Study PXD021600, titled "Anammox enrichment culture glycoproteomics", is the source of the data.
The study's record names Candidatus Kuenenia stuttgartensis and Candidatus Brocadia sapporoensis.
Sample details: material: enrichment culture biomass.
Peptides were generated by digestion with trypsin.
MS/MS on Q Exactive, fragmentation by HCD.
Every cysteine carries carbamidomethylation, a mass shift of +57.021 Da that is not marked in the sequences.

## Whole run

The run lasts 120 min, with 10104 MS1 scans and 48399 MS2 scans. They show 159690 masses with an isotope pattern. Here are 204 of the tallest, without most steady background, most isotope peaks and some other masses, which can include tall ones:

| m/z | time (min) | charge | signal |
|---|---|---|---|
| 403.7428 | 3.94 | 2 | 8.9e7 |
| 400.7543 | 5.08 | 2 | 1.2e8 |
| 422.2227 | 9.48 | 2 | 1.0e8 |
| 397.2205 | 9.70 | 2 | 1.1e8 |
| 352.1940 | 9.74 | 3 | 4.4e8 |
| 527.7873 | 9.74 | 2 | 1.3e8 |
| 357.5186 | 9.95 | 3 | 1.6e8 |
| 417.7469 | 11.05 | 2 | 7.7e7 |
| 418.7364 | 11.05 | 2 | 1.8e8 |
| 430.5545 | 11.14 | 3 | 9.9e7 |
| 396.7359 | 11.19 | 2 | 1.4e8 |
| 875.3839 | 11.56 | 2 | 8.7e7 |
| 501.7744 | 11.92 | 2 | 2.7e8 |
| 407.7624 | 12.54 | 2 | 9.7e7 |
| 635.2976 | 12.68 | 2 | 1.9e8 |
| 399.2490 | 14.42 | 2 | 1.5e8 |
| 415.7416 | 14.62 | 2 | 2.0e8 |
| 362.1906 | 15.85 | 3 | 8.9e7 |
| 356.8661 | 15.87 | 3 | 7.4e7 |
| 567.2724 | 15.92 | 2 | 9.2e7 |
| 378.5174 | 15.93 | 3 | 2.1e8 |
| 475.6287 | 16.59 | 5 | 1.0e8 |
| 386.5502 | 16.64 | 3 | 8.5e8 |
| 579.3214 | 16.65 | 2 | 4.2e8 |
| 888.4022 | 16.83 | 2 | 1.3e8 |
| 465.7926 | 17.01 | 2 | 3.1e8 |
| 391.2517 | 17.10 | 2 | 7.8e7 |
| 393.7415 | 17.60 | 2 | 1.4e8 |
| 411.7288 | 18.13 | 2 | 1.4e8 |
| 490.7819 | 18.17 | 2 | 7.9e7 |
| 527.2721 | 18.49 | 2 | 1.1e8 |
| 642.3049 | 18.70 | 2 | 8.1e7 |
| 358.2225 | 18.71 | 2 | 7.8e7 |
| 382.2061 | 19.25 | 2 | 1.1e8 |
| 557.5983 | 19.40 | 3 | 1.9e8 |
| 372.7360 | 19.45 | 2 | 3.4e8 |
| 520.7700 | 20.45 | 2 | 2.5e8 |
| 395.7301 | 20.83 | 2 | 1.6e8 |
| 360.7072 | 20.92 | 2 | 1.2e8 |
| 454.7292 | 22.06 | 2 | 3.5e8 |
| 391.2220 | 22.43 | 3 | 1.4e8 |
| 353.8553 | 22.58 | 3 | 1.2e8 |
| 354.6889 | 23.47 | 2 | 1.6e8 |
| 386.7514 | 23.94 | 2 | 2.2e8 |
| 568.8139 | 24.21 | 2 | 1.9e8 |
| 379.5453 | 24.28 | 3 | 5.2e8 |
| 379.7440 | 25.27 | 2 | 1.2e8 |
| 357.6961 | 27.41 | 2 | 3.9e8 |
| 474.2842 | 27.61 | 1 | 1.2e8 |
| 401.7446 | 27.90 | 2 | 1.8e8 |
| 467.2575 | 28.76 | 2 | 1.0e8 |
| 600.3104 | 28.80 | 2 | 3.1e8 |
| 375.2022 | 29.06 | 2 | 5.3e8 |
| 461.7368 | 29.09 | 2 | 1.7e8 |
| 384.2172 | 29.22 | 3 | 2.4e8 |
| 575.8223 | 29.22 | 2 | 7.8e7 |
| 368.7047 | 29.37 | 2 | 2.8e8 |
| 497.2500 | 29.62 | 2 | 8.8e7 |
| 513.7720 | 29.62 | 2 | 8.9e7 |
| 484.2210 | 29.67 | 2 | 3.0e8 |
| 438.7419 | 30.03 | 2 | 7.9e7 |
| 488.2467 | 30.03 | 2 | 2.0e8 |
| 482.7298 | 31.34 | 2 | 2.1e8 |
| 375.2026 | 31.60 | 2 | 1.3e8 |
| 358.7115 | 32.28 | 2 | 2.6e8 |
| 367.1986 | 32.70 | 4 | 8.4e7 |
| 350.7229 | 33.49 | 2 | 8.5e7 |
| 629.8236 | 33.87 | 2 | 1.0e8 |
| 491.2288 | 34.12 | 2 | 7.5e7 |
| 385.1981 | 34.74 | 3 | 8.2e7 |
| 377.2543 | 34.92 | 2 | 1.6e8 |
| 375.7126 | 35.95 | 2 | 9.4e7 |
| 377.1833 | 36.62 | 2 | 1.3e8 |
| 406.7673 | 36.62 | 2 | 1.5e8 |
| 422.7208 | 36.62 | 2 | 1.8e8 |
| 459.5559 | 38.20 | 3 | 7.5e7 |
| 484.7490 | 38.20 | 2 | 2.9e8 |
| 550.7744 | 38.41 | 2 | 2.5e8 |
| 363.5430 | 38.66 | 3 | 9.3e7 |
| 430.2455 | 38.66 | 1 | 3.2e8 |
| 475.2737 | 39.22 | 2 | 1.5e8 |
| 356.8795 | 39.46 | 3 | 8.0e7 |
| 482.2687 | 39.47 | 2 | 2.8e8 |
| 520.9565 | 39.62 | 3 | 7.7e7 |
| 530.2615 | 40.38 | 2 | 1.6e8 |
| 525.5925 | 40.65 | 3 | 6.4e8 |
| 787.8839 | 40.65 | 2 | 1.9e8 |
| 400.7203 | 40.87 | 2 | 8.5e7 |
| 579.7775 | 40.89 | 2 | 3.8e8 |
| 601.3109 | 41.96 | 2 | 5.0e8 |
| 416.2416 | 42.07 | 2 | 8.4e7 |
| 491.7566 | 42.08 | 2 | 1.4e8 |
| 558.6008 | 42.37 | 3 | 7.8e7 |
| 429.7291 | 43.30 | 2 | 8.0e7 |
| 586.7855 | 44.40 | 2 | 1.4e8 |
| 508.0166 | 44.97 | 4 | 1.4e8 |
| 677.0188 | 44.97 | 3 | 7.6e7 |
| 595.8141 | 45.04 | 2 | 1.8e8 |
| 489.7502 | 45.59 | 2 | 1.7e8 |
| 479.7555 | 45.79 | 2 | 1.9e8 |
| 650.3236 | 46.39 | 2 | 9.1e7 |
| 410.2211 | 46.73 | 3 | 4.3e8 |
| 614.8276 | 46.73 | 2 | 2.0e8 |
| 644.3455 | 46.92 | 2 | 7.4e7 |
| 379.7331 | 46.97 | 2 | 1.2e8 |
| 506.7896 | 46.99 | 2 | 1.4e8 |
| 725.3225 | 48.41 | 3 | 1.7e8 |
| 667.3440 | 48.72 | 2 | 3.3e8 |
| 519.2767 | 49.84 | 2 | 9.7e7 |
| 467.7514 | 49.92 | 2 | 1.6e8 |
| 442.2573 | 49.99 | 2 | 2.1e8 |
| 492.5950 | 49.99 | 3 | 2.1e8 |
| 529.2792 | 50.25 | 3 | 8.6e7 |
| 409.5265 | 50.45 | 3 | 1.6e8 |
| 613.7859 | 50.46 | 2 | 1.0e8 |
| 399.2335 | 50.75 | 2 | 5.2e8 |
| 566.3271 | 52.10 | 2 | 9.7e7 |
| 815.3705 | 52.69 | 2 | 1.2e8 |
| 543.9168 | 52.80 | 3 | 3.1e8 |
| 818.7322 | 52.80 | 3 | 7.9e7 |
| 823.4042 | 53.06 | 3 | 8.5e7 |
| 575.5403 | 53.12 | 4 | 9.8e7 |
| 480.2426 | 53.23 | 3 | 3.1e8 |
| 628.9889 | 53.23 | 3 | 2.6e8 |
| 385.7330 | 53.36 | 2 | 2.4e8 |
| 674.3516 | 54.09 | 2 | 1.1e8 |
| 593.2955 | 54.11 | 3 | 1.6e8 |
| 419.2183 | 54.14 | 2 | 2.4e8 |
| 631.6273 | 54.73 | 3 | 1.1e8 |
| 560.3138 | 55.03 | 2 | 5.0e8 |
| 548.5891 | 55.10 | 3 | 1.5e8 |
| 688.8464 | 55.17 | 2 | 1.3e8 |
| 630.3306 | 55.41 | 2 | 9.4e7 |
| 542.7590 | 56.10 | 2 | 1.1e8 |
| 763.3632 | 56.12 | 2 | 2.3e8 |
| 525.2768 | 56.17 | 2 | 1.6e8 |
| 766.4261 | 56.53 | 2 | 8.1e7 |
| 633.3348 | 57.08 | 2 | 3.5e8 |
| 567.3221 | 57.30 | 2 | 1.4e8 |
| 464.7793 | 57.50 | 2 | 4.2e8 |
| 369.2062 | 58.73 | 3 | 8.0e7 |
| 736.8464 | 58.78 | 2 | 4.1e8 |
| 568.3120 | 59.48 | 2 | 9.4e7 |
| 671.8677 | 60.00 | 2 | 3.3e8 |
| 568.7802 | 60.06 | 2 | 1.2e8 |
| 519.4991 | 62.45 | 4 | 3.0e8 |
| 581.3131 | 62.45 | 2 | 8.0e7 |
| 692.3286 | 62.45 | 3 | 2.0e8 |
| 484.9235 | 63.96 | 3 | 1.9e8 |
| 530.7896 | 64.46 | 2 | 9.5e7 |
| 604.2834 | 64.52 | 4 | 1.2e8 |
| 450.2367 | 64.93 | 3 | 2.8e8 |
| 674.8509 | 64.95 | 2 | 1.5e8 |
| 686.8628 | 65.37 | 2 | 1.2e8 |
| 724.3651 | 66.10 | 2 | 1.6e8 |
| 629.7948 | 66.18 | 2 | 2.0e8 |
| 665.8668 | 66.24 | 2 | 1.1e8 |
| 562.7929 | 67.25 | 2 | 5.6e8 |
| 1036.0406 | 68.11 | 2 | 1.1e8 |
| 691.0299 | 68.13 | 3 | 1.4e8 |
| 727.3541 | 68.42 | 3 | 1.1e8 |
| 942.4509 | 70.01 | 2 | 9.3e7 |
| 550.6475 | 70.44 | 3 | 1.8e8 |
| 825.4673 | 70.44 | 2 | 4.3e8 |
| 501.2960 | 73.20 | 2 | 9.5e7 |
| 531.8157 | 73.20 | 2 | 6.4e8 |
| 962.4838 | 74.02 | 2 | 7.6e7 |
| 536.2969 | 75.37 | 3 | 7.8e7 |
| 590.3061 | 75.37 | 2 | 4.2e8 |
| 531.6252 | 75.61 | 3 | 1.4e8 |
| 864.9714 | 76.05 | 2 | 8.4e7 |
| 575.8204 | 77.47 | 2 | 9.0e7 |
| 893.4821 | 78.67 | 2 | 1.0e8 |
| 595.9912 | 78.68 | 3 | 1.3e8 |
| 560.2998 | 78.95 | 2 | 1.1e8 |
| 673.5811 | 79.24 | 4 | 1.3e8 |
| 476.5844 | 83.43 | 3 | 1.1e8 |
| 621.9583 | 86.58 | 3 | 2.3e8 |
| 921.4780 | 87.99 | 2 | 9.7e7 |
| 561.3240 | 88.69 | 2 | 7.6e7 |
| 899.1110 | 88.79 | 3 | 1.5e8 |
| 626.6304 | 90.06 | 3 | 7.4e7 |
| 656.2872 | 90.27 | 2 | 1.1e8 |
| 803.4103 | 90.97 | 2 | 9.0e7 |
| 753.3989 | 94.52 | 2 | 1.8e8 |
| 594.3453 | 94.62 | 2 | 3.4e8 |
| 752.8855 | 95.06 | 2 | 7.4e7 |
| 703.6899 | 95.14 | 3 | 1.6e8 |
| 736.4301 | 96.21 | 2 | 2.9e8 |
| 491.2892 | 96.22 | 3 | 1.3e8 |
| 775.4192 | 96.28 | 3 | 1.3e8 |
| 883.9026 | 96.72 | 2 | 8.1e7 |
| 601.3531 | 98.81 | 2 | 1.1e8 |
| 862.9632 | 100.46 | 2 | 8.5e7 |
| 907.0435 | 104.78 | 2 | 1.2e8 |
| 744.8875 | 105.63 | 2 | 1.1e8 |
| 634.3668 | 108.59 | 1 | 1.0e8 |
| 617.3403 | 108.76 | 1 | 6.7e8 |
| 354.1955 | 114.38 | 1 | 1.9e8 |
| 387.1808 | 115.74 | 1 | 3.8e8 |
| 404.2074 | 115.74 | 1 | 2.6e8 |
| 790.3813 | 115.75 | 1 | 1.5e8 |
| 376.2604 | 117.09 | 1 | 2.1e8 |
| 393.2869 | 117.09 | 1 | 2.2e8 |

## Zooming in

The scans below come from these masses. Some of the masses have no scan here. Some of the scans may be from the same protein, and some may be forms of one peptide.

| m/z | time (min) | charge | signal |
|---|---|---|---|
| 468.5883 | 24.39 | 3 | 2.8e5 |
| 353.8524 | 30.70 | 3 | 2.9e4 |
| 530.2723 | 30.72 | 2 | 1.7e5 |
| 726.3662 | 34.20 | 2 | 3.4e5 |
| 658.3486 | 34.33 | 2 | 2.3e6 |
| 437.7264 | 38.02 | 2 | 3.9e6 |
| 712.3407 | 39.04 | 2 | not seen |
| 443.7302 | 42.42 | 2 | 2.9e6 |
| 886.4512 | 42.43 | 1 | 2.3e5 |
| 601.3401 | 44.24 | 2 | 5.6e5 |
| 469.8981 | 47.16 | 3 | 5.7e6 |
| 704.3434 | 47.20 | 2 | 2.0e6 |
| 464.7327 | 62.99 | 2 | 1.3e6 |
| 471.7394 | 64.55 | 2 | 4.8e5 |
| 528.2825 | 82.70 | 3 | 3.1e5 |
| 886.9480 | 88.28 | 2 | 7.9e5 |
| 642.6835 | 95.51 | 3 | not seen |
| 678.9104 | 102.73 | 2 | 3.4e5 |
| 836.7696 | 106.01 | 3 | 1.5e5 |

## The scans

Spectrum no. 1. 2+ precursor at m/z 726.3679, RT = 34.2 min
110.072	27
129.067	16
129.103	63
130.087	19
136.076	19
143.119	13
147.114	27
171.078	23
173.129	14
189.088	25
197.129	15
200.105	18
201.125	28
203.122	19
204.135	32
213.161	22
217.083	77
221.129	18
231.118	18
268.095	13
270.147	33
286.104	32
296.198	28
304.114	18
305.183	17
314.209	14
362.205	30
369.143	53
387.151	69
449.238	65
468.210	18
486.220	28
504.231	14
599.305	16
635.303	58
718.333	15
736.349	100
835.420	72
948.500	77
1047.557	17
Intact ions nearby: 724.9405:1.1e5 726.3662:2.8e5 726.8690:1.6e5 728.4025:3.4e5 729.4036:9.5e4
Shortlist: {"TDSTVLVTGESGTGK": 0.99}
Peak labels: 129.103 [y1-H2O] | 130.087 [y1-NH3] | 147.114 [y1] | 173.129 [internal TV-CO] | 189.088 [a2] | 201.125 [internal TV] | 204.135 [y2] | 213.161 [internal VL] | 217.083 [b2] | 286.104 [b3-H2O] | 296.198 [internal TVL-H2O] | 304.114 [b3] | 305.183 [y3] | 314.209 [internal TVL] | 362.205 [y4] | 387.151 [b4-H2O] | 449.238 [y5] | 486.220 [b5-H2O] | 504.231 [b5] | 599.305 [b6-H2O] | 635.303 [y7] | 718.333 [y8-H2O] | 736.349 [y8] | 835.420 [y9] | 948.500 [y10]

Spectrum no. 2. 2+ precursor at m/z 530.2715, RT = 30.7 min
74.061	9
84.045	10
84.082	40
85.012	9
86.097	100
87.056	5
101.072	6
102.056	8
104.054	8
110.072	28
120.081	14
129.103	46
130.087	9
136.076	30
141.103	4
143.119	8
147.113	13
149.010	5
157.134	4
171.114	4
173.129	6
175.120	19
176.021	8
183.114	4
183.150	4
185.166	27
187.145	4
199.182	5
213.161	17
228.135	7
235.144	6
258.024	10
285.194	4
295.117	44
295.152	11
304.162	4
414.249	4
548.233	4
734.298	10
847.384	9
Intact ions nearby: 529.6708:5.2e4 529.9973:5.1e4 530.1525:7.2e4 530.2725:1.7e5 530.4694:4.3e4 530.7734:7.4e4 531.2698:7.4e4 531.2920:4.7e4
Shortlist: {"VLIADDEER": 0.99}
Peak labels: 84.045 [immonium E-H2O] | 86.097 [immonium L/I] | 102.056 [immonium E] | 175.120 [y1] | 185.166 [a2] | 213.161 [b2] | 304.162 [y2] | 548.233 [y4] | 734.298 [y6] | 847.384 [y7]

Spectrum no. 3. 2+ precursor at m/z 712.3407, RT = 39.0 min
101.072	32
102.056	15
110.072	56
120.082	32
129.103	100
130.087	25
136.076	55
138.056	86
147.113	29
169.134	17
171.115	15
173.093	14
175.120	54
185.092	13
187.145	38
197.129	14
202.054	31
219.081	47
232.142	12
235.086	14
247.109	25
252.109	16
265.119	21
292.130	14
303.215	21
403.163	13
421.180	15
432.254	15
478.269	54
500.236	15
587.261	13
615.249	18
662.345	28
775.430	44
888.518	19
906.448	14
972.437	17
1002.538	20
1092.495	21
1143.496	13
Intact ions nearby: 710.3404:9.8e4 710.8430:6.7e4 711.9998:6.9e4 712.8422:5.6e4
Shortlist: {"AM(ox)IGEQYHPFSK": 0.90}
Peak labels: 101.072 [immonium Q] | 102.056 [immonium E] | 110.072 [immonium H] | 120.082 [immonium F] | 129.103 [y1-H2O] | 130.087 [y1-NH3] | 136.076 [immonium Y] | 147.113 [y1] | 219.081 [b2] | 478.269 [y4] | 587.261 [b10-NH3++] | 906.448 [y7]

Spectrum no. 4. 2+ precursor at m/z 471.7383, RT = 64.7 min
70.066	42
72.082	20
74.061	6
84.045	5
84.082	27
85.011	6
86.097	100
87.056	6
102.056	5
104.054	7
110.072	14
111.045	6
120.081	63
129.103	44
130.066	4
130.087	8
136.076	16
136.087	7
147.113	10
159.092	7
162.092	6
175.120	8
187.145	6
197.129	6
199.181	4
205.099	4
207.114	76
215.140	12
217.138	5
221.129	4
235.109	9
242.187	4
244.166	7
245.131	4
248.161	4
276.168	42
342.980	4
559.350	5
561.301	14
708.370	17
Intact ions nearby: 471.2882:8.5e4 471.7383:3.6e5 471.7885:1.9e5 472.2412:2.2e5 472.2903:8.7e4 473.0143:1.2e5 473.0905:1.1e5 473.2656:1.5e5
Shortlist: no reliable match

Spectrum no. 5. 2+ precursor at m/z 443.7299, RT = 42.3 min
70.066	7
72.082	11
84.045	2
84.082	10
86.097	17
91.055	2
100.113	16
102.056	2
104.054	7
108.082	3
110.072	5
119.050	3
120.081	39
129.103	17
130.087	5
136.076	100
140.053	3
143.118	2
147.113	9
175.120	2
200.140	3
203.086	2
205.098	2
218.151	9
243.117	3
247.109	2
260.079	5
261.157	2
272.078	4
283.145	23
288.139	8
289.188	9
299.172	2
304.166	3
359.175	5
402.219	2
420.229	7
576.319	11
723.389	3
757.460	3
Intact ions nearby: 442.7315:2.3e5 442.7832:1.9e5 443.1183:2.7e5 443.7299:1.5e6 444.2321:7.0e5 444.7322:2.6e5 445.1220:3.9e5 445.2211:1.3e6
Shortlist: {"YFGVMAAK": 0.99}
Peak labels: 72.082 [immonium V] | 84.082 [immonium K-NH3] | 104.054 [immonium M] | 120.081 [immonium F] | 129.103 [y1-H2O] | 130.087 [y1-NH3] | 136.076 [immonium Y] | 147.113 [y1] | 200.140 [y2-H2O] | 203.086 [internal MA] | 205.098 [internal FG] | 218.151 [y2] | 283.145 [a2] | 288.139 [internal GVM] | 289.188 [y3] | 304.166 [internal FGV] | 359.175 [internal GVMA] | 402.219 [y4-H2O] | 420.229 [y4] | 576.319 [y6] | 723.389 [y7]

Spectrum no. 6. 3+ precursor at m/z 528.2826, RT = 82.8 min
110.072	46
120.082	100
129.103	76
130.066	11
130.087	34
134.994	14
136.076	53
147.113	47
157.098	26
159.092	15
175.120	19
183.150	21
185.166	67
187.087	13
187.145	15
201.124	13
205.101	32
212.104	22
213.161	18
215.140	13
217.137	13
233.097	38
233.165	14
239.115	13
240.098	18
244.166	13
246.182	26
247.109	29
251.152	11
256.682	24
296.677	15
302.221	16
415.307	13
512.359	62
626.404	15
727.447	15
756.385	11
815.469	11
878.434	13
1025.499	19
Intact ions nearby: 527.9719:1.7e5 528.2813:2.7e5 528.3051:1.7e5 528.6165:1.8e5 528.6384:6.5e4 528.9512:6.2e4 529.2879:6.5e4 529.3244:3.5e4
Shortlist: {"VLTMIFEEMKDVK": 0.90}
Peak labels: 120.082 [immonium F] | 129.103 [y1-H2O] | 130.087 [y1-NH3] | 147.113 [y1] | 185.166 [a2] | 213.161 [b2] | 246.182 [y2] | 878.434 [y7] | 1025.499 [y8]

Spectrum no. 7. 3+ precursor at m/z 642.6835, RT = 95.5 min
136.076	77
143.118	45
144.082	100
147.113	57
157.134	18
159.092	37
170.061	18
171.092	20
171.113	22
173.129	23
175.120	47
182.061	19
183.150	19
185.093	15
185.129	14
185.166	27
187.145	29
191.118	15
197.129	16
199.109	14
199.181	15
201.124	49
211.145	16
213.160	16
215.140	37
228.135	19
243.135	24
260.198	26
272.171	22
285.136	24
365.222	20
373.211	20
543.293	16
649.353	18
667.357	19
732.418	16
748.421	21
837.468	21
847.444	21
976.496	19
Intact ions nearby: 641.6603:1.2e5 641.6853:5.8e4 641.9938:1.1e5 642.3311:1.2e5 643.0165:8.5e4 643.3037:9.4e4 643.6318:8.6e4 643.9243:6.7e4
Shortlist: {"FHPLATVALEDTLEEIK": 0.99}
Peak labels: 147.113 [y1] | 260.198 [y2] | 285.136 [b2] | 649.353 [b6-H2O] | 667.357 [b6] | 732.418 [y6] | 748.421 [b7-H2O] | 837.468 [b8] | 847.444 [y7] | 976.496 [y8]

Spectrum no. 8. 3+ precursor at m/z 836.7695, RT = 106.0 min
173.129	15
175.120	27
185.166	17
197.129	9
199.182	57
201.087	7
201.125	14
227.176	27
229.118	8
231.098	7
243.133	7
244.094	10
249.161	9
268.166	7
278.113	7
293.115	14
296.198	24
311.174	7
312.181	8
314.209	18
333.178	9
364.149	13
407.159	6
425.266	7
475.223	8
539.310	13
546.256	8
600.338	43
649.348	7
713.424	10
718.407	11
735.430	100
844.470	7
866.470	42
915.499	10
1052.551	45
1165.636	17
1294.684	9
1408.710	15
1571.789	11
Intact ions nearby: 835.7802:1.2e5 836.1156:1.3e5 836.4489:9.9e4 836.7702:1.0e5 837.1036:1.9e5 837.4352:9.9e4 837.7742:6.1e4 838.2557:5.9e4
Shortlist: {"LLSLYEAFYNELWMPVNLHR": 0.99}
Peak labels: 173.129 [internal LS-CO] | 175.120 [y1] | 197.129 [internal PV] | 199.182 [a2] | 201.087 [internal EA] | 201.125 [internal LS] | 227.176 [b2] | 244.094 [internal NE] | 278.113 [internal YN] | 293.115 [internal YE] | 296.198 [b3-H2O] | 311.174 [internal PVN] | 312.181 [y2] | 314.209 [b3] | 407.159 [internal YNE] | 425.266 [y3] | 539.310 [y4] | 718.407 [y6-NH3] | 735.430 [y6] | 866.470 [y7] | 1052.551 [y8] | 1165.636 [y9] | 1294.684 [y10] | 1571.789 [y12]
Likely co-fragmented peptide: LQGHVNINTATEAQLAMLPGIGEK (3+), giving 333.178 [y3] | 600.338 [y6] | 649.348 [b6] | 713.424 [y7] | 915.499 [y9]

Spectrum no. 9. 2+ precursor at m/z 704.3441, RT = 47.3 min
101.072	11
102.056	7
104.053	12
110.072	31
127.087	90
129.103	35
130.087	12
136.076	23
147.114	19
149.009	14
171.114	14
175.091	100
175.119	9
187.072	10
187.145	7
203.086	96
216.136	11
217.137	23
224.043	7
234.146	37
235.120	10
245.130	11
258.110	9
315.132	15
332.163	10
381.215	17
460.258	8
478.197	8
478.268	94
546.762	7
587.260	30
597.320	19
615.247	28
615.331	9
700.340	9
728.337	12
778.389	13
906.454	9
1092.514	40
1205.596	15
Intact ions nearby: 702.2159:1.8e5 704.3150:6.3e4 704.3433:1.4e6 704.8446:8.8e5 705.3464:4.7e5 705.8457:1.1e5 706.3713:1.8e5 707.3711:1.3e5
Relative to scan 3, this peptide measures about 15.99 Da lighter. Recurring here: that scan's y1, y4 and y7. Shifted by that mass: scan 3's b2 to 203.086.
Shortlist: {"AMIGEQYHPFSK": 0.99}
Peak labels: 101.072 [immonium Q] | 102.056 [immonium E] | 104.053 [immonium M] | 110.072 [immonium H] | 129.103 [y1-H2O] | 130.087 [y1-NH3] | 136.076 [immonium Y] | 147.114 [y1] | 171.114 [internal IG] | 175.091 [a2] | 187.072 [internal GE] | 203.086 [b2] | 216.136 [y2-H2O] | 234.146 [y2] | 235.120 [internal HP] | 245.130 [internal PF] | 258.110 [internal EQ] | 315.132 [internal GEQ] | 332.163 [internal PFS] | 381.215 [y3] | 460.258 [y4-H2O] | 478.197 [internal GEQY] | 478.268 [y4] | 546.762 [y9++] | 597.320 [y5-H2O] | 615.331 [y5] | 778.389 [y6] | 906.454 [y7] | 1092.514 [y9] | 1205.596 [y10]

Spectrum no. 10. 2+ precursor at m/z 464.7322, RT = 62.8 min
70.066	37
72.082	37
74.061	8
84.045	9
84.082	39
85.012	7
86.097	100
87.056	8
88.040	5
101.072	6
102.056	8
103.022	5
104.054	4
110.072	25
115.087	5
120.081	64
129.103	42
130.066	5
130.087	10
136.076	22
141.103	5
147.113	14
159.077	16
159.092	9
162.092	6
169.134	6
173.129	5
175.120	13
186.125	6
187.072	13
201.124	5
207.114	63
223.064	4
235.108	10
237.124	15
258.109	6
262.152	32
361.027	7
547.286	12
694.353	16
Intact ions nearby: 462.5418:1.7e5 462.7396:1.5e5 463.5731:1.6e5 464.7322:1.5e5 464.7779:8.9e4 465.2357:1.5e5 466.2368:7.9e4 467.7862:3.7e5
Shortlist: {"SFFGLDSR": 0.98}
Peak labels: 86.097 [immonium L/I] | 88.040 [immonium D] | 120.081 [immonium F] | 175.120 [y1] | 207.114 [a2] | 235.108 [b2] | 237.124 [y4-NH3++] | 262.152 [y2] | 547.286 [y5] | 694.353 [y6]

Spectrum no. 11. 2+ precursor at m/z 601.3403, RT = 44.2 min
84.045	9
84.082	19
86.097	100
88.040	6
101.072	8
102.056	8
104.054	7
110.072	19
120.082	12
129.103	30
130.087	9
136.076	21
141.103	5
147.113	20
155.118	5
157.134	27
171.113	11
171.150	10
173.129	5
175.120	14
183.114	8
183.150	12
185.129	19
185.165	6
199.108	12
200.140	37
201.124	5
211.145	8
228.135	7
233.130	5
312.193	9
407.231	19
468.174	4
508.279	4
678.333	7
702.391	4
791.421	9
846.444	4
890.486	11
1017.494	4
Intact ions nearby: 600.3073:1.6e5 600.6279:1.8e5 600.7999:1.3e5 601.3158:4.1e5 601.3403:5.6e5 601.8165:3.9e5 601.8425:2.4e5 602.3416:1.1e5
Shortlist: {"TPIVLSSEVEK": 0.99}
Peak labels: 84.045 [immonium E-H2O] | 84.082 [immonium K-NH3] | 86.097 [immonium L/I] | 102.056 [immonium E] | 129.103 [y1-H2O] | 130.087 [y1-NH3] | 147.113 [y1] | 171.113 [a2] | 199.108 [b2] | 312.193 [b3] | 678.333 [y6] | 791.421 [y7] | 890.486 [y8]

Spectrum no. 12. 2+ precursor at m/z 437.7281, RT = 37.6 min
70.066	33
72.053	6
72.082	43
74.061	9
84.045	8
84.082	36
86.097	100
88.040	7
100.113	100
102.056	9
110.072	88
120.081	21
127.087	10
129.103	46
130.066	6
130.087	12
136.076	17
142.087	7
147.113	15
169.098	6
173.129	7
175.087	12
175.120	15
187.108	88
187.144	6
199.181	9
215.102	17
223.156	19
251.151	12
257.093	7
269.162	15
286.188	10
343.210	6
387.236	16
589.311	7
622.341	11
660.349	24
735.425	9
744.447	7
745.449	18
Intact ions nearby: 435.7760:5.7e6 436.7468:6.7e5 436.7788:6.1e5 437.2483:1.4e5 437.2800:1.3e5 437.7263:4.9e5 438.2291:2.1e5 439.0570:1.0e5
Shortlist: no reliable match

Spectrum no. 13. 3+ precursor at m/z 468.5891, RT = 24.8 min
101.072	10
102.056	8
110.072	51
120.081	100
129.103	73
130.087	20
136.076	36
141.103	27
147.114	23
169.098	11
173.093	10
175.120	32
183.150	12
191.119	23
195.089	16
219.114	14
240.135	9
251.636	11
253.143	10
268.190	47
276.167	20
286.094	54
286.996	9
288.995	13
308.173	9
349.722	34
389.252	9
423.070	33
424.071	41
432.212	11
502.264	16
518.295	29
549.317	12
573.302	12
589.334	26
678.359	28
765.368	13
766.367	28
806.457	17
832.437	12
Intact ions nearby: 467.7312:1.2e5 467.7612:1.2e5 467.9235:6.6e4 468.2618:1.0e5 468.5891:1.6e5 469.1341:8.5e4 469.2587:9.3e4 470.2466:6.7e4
Shortlist: no confident match

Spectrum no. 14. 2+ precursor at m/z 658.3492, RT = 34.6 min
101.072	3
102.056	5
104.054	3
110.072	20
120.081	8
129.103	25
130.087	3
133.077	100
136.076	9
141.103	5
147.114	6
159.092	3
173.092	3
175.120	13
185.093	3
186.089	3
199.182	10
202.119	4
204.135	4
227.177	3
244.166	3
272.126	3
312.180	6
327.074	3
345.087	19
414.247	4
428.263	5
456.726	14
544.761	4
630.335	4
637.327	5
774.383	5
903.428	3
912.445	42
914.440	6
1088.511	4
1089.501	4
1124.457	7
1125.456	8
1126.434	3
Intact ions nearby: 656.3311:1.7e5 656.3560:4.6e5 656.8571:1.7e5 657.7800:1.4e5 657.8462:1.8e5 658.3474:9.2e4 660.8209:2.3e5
Shortlist: unidentified

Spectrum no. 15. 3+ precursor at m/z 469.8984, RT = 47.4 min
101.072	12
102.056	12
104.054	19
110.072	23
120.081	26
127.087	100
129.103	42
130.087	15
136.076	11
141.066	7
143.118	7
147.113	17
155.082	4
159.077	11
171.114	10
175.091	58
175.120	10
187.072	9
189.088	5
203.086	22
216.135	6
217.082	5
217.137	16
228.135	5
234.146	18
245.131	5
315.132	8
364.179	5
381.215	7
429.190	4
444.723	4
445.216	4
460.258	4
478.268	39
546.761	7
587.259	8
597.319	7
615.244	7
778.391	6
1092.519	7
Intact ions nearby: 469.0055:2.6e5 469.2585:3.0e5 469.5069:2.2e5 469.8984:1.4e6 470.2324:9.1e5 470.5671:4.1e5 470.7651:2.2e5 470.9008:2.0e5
Same neutral mass as scan 9, at another charge and at about the same time. Shared peaks include that scan's b2, y1, y2, y3, y4, y6, y9 and y9++.
Shortlist: {"AMIGEQYHPFSK": 0.99}
Peak labels: 101.072 [immonium Q] | 102.056 [immonium E] | 104.054 [immonium M] | 110.072 [immonium H] | 120.081 [immonium F] | 129.103 [y1-H2O] | 130.087 [y1-NH3] | 136.076 [immonium Y] | 143.118 [internal IG-CO] | 147.113 [y1] | 159.077 [internal GE-CO] | 171.114 [internal IG] | 175.091 [a2] | 187.072 [internal GE] | 203.086 [b2] | 216.135 [y2-H2O] | 217.137 [internal MI-CO] | 234.146 [y2] | 245.131 [internal MI] | 315.132 [internal GEQ] | 381.215 [y3] | 429.190 [internal QYH] | 444.723 [y7-H2O++] | 445.216 [y7-NH3++] | 460.258 [y4-H2O] | 478.268 [y4] | 546.761 [y9++] | 597.319 [y5-H2O] | 778.391 [y6] | 1092.519 [y9]

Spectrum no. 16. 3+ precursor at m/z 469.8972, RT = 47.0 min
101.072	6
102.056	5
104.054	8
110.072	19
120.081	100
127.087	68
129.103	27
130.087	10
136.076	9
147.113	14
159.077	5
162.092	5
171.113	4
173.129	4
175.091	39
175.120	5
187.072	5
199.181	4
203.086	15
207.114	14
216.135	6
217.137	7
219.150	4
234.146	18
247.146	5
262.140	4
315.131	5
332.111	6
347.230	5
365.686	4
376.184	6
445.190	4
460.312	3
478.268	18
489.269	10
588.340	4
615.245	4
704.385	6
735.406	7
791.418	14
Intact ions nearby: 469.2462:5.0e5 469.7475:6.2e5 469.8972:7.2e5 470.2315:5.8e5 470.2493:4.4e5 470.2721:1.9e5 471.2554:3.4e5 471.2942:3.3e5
The same precursor as scan 15 and at about the same time. The peaks in common include scan 15's b2, y1, y2 and y4.
Shortlist: {"AMIGEQYHPFSK": 0.90}
Peak labels: 101.072 [immonium Q] | 102.056 [immonium E] | 104.054 [immonium M] | 110.072 [immonium H] | 120.081 [immonium F] | 129.103 [y1-H2O] | 130.087 [y1-NH3] | 136.076 [immonium Y] | 147.113 [y1] | 159.077 [internal GE-CO] | 171.113 [internal IG] | 175.091 [a2] | 187.072 [internal GE] | 203.086 [b2] | 216.135 [y2-H2O] | 234.146 [y2] | 315.131 [internal GEQ] | 478.268 [y4]
Likely co-fragmented peptide: FSEDLLSK (2+), giving 347.230 [y3] | 460.312 [y4] | 704.385 [y6] | 791.418 [y7]

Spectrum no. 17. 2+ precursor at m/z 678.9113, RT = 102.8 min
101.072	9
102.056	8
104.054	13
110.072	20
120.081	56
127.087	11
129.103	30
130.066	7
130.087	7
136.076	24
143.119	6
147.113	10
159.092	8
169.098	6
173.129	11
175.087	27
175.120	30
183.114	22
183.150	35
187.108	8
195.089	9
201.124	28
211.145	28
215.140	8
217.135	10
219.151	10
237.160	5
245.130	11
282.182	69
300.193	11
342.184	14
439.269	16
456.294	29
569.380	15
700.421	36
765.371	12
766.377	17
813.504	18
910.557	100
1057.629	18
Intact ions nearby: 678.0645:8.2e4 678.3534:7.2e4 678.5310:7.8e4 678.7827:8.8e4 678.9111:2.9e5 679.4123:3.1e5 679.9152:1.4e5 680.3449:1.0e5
Shortlist: {"ISVFPIMLPALR": 0.99}
Peak labels: 104.054 [immonium M] | 120.081 [immonium F] | 169.098 [internal PA] | 173.129 [a2] | 175.120 [y1] | 183.114 [b2-H2O] | 183.150 [internal PI-CO] | 187.108 [internal SV] | 201.124 [b2] | 211.145 [internal PI] | 217.135 [internal FP-CO] | 245.130 [internal FP] | 282.182 [b3-H2O] | 300.193 [b3] | 342.184 [internal PIM] | 439.269 [y4-NH3] | 456.294 [y4] | 569.380 [y5] | 700.421 [y6] | 813.504 [y7] | 910.557 [y8] | 1057.629 [y9]

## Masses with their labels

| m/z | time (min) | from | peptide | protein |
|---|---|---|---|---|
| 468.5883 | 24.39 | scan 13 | unlabelled | - |
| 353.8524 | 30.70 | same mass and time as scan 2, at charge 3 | VLIADDEER | atoC |
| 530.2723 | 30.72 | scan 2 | VLIADDEER | atoC |
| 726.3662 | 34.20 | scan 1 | TDSTVLVTGESGTGK | atoC |
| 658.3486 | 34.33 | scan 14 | unlabelled | - |
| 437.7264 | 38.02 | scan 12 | unlabelled | - |
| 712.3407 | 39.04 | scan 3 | AM(ox)IGEQYHPFSK | cydA |
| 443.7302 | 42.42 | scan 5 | YFGVMAAK | cydA |
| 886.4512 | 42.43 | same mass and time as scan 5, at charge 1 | YFGVMAAK | cydA |
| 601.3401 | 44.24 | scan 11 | TPIVLSSEVEK | atoC |
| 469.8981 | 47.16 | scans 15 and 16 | AMIGEQYHPFSK | cydA |
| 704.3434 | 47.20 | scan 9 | AMIGEQYHPFSK | cydA |
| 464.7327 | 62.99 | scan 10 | SFFGLDSR | cydA |
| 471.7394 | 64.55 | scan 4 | unlabelled | - |
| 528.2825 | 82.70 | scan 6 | VLTMIFEEMKDVK | atoC |
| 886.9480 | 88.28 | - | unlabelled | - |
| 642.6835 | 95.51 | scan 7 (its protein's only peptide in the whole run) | FHPLATVALEDTLEEIK | Uncharacterized protein (Q1PXL4) (rests on one peptide) |
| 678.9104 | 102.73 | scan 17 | ISVFPIMLPALR | atoC |
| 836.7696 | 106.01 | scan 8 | LLSLYEAFYNELWMPVNLHR | cydA |

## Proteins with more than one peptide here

- Scans 1, 2, 6, 11 and 17: 5 peptides of Acetoacetate metabolism regulatory protein AtoC (atoC, Q1Q0T6, Kuenenia stuttgartiensis). These scans cover residues 14-22, 26-38, 173-187, 314-325 and 349-359 of its 472 residues.
- Scans 3, 5, 8, 9, 10, 15 and 16: 4 peptides of Putative subunit 1 of alternative cytochrome bd quinol oxidase (CydA) (cydA, Q1PZE5, Kuenenia stuttgartiensis). These scans cover residues 91-98, 257-276 and 420-439 of its 699 residues.